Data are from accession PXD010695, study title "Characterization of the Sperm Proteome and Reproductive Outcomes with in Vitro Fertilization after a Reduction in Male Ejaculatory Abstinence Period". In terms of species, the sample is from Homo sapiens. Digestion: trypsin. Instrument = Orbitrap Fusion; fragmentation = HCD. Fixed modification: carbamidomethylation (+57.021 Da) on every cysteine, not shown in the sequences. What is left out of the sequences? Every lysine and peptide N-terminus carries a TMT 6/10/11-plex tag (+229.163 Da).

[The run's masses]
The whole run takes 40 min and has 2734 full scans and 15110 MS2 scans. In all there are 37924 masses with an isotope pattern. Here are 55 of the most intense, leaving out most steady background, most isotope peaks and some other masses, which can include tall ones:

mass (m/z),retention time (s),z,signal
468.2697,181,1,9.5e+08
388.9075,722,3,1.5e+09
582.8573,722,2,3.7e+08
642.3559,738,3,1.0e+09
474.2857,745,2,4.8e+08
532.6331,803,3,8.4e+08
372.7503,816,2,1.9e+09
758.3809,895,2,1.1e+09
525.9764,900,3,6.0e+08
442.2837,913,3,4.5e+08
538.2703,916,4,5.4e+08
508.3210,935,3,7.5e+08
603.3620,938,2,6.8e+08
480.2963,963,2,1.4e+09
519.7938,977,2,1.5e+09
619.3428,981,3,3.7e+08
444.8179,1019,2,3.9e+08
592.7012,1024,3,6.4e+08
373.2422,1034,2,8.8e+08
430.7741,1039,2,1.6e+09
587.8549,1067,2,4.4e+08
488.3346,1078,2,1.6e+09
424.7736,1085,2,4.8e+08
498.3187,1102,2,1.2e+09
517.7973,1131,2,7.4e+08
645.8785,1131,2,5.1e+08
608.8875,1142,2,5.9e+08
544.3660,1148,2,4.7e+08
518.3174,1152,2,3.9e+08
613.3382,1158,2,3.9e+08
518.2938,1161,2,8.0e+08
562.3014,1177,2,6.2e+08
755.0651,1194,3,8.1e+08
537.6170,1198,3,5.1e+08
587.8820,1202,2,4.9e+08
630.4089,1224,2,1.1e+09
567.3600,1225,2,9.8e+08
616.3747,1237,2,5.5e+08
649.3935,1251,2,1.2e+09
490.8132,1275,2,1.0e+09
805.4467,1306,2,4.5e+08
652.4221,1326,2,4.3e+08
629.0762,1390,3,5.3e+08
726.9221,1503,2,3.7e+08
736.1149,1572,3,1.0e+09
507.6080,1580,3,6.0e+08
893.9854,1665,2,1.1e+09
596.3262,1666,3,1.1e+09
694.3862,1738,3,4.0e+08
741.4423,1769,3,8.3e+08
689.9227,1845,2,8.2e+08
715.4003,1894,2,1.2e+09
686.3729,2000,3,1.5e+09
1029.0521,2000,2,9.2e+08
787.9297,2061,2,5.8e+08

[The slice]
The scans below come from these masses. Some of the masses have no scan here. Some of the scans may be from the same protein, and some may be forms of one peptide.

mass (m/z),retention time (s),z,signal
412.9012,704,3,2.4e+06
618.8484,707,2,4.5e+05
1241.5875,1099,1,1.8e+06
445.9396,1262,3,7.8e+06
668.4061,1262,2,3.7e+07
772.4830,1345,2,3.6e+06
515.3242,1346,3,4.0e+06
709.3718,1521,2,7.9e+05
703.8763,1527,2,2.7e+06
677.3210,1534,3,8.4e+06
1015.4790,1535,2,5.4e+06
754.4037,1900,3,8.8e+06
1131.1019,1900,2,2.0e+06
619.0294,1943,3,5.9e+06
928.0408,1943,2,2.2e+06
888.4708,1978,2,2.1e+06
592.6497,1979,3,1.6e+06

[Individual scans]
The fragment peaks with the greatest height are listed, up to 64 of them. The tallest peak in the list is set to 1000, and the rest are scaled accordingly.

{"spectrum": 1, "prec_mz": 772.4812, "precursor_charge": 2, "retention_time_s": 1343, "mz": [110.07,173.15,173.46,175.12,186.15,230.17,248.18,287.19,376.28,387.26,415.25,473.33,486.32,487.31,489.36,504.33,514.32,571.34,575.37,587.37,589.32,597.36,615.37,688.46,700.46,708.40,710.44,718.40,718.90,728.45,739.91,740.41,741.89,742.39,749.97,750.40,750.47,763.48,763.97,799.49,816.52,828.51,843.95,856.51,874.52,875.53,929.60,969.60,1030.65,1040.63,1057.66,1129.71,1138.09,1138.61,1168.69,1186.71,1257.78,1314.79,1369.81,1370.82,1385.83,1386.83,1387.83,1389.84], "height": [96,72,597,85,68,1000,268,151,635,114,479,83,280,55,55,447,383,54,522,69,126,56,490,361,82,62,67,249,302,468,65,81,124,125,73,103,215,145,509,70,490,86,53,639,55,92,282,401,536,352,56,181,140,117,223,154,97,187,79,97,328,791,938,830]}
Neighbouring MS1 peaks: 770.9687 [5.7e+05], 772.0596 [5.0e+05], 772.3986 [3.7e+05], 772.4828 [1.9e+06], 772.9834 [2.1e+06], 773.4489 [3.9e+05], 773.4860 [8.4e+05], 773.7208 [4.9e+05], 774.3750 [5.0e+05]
Possible sequences:
1. GQVTIQLAQK: 0.99
Peak assignments: whole tag at 230.17, b1 at 287.19, y1 at 376.28, a2 at 387.26, b2 at 415.25, a3 at 486.32, y2-17 at 487.31, y2 at 504.33, b3 at 514.32, y3 at 575.37, a4 at 587.37, b4-18 at 597.36, b4 at 615.37, y4 at 688.46, a5 at 700.46, b5-18 at 710.44, b5 at 728.45, prec-18^2+ at 763.48, prec-17^2+ at 763.97, y5-17 at 799.49, y5 at 816.52, a6 at 828.51, b6 at 856.51, y6 at 929.60, b7 at 969.60, y7 at 1030.65, b8 at 1040.63, y8 at 1129.71, b9 at 1168.69, y9 at 1257.78

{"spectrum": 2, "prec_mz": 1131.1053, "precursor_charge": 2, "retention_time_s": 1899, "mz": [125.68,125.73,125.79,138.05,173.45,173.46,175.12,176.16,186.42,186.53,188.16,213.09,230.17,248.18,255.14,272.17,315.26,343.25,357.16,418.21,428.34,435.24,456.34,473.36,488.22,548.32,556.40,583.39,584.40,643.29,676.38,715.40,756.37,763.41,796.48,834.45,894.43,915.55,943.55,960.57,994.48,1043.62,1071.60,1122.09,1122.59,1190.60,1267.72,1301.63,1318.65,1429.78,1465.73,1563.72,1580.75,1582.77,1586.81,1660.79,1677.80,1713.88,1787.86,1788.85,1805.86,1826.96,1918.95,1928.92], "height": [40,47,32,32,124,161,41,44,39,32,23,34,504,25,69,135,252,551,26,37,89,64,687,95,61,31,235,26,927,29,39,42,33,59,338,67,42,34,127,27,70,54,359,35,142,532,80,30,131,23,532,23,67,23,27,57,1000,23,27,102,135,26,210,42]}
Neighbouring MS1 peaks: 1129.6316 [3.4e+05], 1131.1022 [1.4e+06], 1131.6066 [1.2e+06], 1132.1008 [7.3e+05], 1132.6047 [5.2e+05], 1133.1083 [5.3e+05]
Possible sequences:
1. LLQPDFQPVCASQLYPR: 0.99
Peak assignments: y1 at 175.12, internal-PD at 213.09, whole tag at 230.17, y2-17 at 255.14, y2 at 272.17, a1 at 315.26, b1 at 343.25, internal-PVC at 357.16, y3-17 at 418.21, a2 at 428.34, y3 at 435.24, b2 at 456.34, internal-QPDF at 488.22, y4 at 548.32, a3 at 556.40, b3 at 584.40, internal-PVCASQ at 643.29, y5 at 676.38, y6 at 763.41, b5 at 796.48, y7 at 834.45, y15-18^2+ at 894.43, a6 at 915.55, b6 at 943.55, y8 at 994.48, b7 at 1071.60, prec-18^2+ at 1122.09, prec-17^2+ at 1122.59, y10 at 1190.60, b9 at 1267.72, y11-17 at 1301.63, y11 at 1318.65, y12 at 1465.73, y13-17 at 1563.72, y13 at 1580.75, y14-17 at 1660.79, y14 at 1677.80, b13 at 1713.88, y15-18 at 1787.86, y15-17 at 1788.85, y15 at 1805.86, b14 at 1826.96, y16 at 1918.95

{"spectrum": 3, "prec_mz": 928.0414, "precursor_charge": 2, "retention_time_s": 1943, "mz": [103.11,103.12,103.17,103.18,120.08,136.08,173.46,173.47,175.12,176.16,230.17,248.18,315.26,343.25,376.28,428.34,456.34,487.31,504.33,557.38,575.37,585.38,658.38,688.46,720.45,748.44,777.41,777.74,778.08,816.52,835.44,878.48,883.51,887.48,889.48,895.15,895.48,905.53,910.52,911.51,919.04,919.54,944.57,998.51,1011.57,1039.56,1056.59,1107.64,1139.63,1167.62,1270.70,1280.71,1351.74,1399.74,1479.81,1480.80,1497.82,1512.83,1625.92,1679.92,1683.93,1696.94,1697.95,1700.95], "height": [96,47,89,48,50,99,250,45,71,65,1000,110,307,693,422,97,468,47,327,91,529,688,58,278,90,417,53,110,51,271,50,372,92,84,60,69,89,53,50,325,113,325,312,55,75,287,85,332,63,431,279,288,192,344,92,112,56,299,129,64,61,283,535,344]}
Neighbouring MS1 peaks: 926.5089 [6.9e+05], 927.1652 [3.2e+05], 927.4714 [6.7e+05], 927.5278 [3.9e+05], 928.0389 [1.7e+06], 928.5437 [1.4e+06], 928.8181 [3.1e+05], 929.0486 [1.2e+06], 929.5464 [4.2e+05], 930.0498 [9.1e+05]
Possible sequences:
1. LIEYYQQLAQK: 0.99
Peak assignments: imm(Y) at 136.08, whole tag at 230.17, a1 at 315.26, b1 at 343.25, y1 at 376.28, a2 at 428.34, b2 at 456.34, y2-17 at 487.31, y2 at 504.33, a3 at 557.38, y3 at 575.37, b3 at 585.38, y4 at 688.46, a4 at 720.45, b4 at 748.44, y5 at 816.52, a5 at 883.51, b5 at 911.51, prec-18^2+ at 919.04, prec-17^2+ at 919.54, y6 at 944.57, a6 at 1011.57, b6 at 1039.56, y7 at 1107.64, a7 at 1139.63, b7 at 1167.62, y8 at 1270.70, b8 at 1280.71, b9 at 1351.74, y9 at 1399.74, b10 at 1479.81, y10 at 1512.83

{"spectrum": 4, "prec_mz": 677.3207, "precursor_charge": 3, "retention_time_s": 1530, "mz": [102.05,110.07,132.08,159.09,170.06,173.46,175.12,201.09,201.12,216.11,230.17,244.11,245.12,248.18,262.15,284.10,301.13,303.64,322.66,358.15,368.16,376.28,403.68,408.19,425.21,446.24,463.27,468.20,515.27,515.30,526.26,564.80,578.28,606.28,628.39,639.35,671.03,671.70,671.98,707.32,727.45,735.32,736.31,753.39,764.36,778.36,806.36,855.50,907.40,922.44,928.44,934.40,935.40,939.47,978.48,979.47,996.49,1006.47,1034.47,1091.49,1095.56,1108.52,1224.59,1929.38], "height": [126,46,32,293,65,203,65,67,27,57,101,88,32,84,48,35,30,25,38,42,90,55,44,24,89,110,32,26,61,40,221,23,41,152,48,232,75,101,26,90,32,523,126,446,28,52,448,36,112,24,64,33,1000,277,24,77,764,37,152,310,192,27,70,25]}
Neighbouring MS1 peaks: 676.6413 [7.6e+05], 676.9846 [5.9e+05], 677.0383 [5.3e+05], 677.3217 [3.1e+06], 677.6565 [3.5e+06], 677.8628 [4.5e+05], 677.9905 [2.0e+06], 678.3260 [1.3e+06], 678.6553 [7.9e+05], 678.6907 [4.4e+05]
Possible sequences:
1. SECEAEVGWNLTYSR: 0.99
Peak assignments: imm(E) at 102.05, imm(W) at 159.09, y1 at 175.12, internal-EA at 201.09, internal-GW-28 at 216.11, whole tag at 230.17, internal-GW at 244.11, y2-17 at 245.12, y2 at 262.15, internal-WN at 301.13, internal-GWN at 358.15, y3-17 at 408.19, y3 at 425.21, b2 at 446.24, internal-WNLT at 515.27, y4 at 526.26, a3 at 578.28, b3 at 606.28, y5 at 639.35, a4 at 707.32, b4 at 735.32, y6 at 753.39, a5 at 778.36, b5 at 806.36, a6 at 907.40, y7-17 at 922.44, b6 at 935.40, y7 at 939.47, y8-18 at 978.48, y8-17 at 979.47, y8 at 996.49, a7 at 1006.47, b7 at 1034.47, b8 at 1091.49, y9 at 1095.56, y10 at 1224.59

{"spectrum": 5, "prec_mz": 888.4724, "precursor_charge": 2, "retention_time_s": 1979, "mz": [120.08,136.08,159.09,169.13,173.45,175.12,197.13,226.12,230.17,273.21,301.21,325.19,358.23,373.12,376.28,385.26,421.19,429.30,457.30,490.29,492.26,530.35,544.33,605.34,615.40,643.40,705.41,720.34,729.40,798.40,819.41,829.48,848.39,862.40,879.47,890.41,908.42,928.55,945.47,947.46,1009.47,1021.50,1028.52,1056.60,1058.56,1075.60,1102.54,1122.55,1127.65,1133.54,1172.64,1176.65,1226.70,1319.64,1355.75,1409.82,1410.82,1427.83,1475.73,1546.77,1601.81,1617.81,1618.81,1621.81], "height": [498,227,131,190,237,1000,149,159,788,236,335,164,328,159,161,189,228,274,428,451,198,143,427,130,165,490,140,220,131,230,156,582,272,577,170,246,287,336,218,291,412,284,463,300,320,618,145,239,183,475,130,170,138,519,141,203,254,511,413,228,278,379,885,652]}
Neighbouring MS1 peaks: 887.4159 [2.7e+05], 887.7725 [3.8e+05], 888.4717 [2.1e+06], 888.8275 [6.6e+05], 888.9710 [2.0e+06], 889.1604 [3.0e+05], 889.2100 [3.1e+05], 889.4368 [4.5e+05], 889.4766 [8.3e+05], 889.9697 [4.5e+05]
Possible sequences:
1. AGVSVWVQAVEMDR: 0.99
Peak assignments: imm(W) at 159.09, y1 at 175.12, whole tag at 230.17, a1 at 273.21, b1 at 301.21, b2 at 358.23, y3 at 421.19, a3 at 429.30, b3 at 457.30, b4 at 544.33, a5 at 615.40, b5 at 643.40, y6 at 720.34, b6 at 829.48, y7 at 848.39, prec-18^2+ at 879.47, b7 at 928.55, y8 at 947.46, b8 at 1056.60, b9 at 1127.65, y9 at 1133.54, b10 at 1226.70, y11 at 1319.64, b11 at 1355.75, y13 at 1475.73, b13 at 1601.81

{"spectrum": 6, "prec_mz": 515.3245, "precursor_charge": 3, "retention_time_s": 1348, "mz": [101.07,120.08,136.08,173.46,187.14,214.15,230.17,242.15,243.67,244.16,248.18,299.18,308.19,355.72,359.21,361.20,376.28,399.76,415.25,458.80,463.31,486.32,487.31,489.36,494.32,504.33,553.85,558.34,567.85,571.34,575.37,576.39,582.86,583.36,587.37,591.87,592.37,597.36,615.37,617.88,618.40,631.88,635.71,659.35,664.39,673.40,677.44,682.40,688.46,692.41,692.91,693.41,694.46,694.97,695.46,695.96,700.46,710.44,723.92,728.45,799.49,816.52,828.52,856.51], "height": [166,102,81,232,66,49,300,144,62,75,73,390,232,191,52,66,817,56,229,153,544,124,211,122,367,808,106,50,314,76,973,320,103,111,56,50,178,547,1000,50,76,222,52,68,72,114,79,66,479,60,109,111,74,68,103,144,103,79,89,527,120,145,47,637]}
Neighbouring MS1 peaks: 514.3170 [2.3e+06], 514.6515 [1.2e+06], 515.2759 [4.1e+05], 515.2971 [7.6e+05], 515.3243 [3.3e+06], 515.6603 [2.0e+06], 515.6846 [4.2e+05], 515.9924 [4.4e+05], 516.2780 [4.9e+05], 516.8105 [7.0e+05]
Same neutral mass as scan 1, at another charge and at about the same time. The peaks in common include that scan's b4, b5, b6, y1, y2, y3, y4 and y5.
Possible sequences:
1. GQVTIQLAQK: 0.99
Peak assignments: imm(Q) at 101.07, internal-IQ-28 at 214.15, whole tag at 230.17, internal-IQ at 242.15, y2-17^2+ at 244.16, y1 at 376.28, b2 at 415.25, a3 at 486.32, y2-17 at 487.31, y2 at 504.33, y3-17 at 558.34, y3 at 575.37, a4 at 587.37, b4-18 at 597.36, b4 at 615.37, y4 at 688.46, a5 at 700.46, b5-18 at 710.44, b5 at 728.45, y5-17 at 799.49, y5 at 816.52, a6 at 828.52, b6 at 856.51

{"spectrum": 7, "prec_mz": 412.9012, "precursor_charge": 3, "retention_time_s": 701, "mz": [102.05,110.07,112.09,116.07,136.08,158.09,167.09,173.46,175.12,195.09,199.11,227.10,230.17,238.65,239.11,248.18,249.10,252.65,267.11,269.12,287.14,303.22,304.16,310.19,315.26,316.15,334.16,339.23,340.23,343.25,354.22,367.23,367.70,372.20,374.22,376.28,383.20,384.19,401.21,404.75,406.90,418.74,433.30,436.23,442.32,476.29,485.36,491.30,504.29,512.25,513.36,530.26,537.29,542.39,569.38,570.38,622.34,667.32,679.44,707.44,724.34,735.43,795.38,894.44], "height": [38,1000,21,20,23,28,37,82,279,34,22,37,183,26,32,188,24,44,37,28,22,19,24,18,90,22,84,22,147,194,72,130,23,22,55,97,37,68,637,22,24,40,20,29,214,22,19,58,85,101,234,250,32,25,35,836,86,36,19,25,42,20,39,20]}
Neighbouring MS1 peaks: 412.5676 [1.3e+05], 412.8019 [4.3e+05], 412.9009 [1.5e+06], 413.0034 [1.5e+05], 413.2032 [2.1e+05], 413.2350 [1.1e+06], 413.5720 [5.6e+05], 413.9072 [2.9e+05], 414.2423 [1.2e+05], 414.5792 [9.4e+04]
Possible sequences:
1. IVAGHEPER: 0.99
Peak assignments: imm(E) at 102.05, imm(H) at 110.07, imm(R-17) at 112.09, y1-17 at 158.09, internal-GH-28 at 167.09, y1 at 175.12, internal-GH at 195.09, internal-EP-28 at 199.11, internal-EP at 227.10, whole tag at 230.17, internal-HE-28 at 239.11, internal-HE-18 at 249.10, internal-HE at 267.11, y2-17 at 287.14, y2 at 304.16, a1 at 315.26, y5^2+ at 334.16, b1 at 343.25, b5^2+ at 354.22, y3-18 at 383.20, y3-17 at 384.19, y3 at 401.21, prec-18^3+ at 406.90, b6^2+ at 418.74, b2 at 442.32, a3 at 485.36, y4-18 at 512.25, b3 at 513.36, y4 at 530.26, a4 at 542.39, b4 at 570.38, y5 at 667.32, a5 at 679.44, b5 at 707.44, y6 at 724.34, y7 at 795.38, y8 at 894.44

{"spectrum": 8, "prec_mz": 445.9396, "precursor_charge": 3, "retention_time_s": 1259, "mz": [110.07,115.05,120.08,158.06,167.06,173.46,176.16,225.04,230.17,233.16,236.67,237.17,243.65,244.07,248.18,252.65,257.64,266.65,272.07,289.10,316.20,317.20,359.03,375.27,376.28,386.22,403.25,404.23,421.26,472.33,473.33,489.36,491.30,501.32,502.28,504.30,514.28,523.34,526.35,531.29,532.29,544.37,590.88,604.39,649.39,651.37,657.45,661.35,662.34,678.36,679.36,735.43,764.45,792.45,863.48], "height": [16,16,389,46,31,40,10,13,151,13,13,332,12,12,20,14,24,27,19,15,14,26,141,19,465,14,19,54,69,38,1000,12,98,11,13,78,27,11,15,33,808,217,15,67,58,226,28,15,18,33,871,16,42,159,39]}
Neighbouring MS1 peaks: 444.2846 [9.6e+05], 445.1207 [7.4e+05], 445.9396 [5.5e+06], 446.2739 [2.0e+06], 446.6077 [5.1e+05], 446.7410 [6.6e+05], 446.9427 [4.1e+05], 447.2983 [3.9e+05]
Possible sequences:
1. SSQFLAPK: 0.99
Peak assignments: imm(F) at 120.08, whole tag at 230.17, y2^2+ at 237.17, b1 at 317.20, y1 at 376.28, b2-18 at 386.22, b2 at 404.23, y2 at 473.33, a3 at 504.30, b3-18 at 514.28, y3-18 at 526.35, b3 at 532.29, y3 at 544.37, a4 at 651.37, y4 at 657.45, b4-18 at 661.35, b4-17 at 662.34, b4 at 679.36, a5 at 764.45, b5 at 792.45, b6 at 863.48

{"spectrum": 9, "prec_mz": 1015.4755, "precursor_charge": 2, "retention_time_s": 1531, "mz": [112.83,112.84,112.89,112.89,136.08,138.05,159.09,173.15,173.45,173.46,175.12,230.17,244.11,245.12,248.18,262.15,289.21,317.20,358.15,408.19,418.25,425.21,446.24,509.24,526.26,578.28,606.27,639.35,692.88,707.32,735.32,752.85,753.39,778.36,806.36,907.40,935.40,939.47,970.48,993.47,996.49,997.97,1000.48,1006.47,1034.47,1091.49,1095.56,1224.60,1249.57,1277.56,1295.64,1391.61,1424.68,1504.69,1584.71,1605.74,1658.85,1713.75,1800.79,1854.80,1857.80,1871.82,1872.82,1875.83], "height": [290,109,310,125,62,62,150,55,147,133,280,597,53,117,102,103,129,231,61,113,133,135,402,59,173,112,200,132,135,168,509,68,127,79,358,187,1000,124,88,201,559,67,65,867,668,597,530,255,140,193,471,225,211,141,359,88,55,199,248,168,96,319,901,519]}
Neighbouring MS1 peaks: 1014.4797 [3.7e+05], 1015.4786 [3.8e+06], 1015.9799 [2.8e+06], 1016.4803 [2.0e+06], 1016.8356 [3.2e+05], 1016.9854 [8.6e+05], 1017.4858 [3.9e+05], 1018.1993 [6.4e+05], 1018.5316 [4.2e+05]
Same neutral mass as scan 4, at another charge and at about the same time. Shared peaks include that scan's y3, y4, y5, y6, y7, y8, y9 and y10.
Possible sequences:
1. SECEAEVGWNLTYSR: 0.99
Peak assignments: imm(Y) at 136.08, imm(W) at 159.09, y1 at 175.12, whole tag at 230.17, internal-GW at 244.11, y2-17 at 245.12, y2 at 262.15, a1 at 289.21, b1 at 317.20, internal-GWN at 358.15, y3-17 at 408.19, a2 at 418.25, y3 at 425.21, b2 at 446.24, y4-17 at 509.24, y4 at 526.26, a3 at 578.28, b3 at 606.27, y5 at 639.35, a4 at 707.32, b4 at 735.32, y6 at 753.39, a5 at 778.36, b5 at 806.36, a6 at 907.40, b6 at 935.40, y7 at 939.47, y8 at 996.49, prec-18^2+ at 1006.47, b7 at 1034.47, b8 at 1091.49, y9 at 1095.56, y10 at 1224.60, a9 at 1249.57, b9 at 1277.56, y11 at 1295.64, b10 at 1391.61, y12 at 1424.68, b11 at 1504.69, y13 at 1584.71, b12 at 1605.74, y14 at 1713.75

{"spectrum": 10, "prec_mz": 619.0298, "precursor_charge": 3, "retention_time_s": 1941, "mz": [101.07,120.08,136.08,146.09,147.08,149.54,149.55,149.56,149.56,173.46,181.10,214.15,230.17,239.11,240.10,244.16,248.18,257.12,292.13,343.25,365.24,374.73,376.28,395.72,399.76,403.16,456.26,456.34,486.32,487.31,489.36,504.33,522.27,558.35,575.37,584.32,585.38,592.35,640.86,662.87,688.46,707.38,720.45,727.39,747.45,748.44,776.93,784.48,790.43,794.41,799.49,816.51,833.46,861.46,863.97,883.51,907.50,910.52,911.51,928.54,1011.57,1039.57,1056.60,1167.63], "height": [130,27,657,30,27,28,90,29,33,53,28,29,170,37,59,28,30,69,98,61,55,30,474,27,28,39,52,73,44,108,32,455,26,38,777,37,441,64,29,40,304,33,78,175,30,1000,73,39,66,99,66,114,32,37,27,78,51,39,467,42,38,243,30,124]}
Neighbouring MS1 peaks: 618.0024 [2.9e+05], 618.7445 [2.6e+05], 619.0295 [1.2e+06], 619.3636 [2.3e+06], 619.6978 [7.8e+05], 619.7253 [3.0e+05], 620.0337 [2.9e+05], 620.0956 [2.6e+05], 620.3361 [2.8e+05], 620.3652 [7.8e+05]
Same neutral mass as scan 3, at another charge and at about the same time. Shared peaks include scan 3's b5, b6, b7, y1, y2, y3, y4 and y5.
Possible sequences:
1. LIEYYQQLAQK: 0.99
Peak assignments: imm(Q) at 101.07, imm(Y) at 136.08, whole tag at 230.17, y2-17^2+ at 244.16, internal-QQ at 257.12, internal-YQ at 292.13, b1 at 343.25, y1 at 376.28, b2 at 456.34, y2-18 at 486.32, y2-17 at 487.31, y2 at 504.33, y3-17 at 558.35, y3 at 575.37, b3 at 585.38, y4 at 688.46, a4 at 720.45, b4 at 748.44, y5-17 at 799.49, y5 at 816.51, a5 at 883.51, b5 at 911.51, a6 at 1011.57, b6 at 1039.57, b7 at 1167.63

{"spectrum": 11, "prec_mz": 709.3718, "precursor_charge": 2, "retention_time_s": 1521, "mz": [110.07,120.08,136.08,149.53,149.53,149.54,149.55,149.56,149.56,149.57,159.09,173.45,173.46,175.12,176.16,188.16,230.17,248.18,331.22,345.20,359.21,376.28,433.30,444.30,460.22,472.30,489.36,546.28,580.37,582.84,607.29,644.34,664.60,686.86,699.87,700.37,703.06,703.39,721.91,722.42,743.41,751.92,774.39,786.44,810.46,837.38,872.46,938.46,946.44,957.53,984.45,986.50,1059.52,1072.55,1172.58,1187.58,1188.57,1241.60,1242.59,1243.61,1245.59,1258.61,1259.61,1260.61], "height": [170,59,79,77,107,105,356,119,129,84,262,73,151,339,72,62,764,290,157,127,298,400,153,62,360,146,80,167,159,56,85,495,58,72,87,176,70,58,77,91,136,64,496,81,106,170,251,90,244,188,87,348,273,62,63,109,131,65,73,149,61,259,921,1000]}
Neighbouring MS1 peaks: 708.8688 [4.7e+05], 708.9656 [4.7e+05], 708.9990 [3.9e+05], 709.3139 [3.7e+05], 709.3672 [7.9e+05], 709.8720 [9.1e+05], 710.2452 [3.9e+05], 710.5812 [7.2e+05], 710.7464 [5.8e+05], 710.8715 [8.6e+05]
Possible sequences:
1. EIGDVENWAR: 0.90
Peak assignments: imm(W) at 159.09, y1 at 175.12, whole tag at 230.17, a1 at 331.22, b1 at 359.21, a2 at 444.30, b2 at 472.30, y4 at 546.28, b4 at 644.34, prec-18^2+ at 700.37, b5 at 743.41, y6 at 774.39, b6 at 872.46, y8 at 946.44, b7 at 986.50, y9 at 1059.52, b8 at 1172.58, b9 at 1243.61
Likely interfering peptide: DDFTEFGK (2+), giving y1 at 376.28, y2 at 433.30, b2 at 460.22, y3 at 580.37, b3 at 607.29, y5 at 810.46, b5 at 837.38, y6 at 957.53, b6 at 984.45, y7 at 1072.55

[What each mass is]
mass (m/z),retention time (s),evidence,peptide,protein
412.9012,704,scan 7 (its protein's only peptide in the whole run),IVAGHEPER,TRAF3IP1 (rests on one peptide)
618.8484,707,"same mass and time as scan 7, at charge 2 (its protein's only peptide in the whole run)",IVAGHEPER,TRAF3IP1 (rests on one peptide)
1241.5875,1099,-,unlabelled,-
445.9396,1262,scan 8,SSQFLAPK,STARD10
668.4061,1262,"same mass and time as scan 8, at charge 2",SSQFLAPK,STARD10
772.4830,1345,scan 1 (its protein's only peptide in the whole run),GQVTIQLAQK,SUN5 (rests on one peptide)
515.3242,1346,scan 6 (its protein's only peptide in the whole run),GQVTIQLAQK,SUN5 (rests on one peptide)
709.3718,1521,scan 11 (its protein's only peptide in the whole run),EIGDVENWAR,BLOC1S1 (rests on one peptide)
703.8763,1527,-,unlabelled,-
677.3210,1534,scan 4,SECEAEVGWNLTYSR,STARD10
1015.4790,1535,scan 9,SECEAEVGWNLTYSR,STARD10
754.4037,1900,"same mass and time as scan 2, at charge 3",LLQPDFQPVCASQLYPR,DCTN4
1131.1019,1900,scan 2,LLQPDFQPVCASQLYPR,DCTN4
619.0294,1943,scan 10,LIEYYQQLAQK,DCTN4
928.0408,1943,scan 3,LIEYYQQLAQK,DCTN4
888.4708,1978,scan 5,AGVSVWVQAVEMDR,STARD10
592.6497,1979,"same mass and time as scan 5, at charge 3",AGVSVWVQAVEMDR,STARD10

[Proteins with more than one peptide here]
- Scans 2, 3 and 10: 2 peptides of Dynactin subunit 4 (DCTN4, Q9UJW0). These scans cover residues 147-157 and 249-265 of its 460 residues.
- Scans 4, 5, 8 and 9: 3 peptides of START domain-containing protein 10 (STARD10, Q9Y365). These scans cover residues 35-63 and 203-210 of its 291 residues.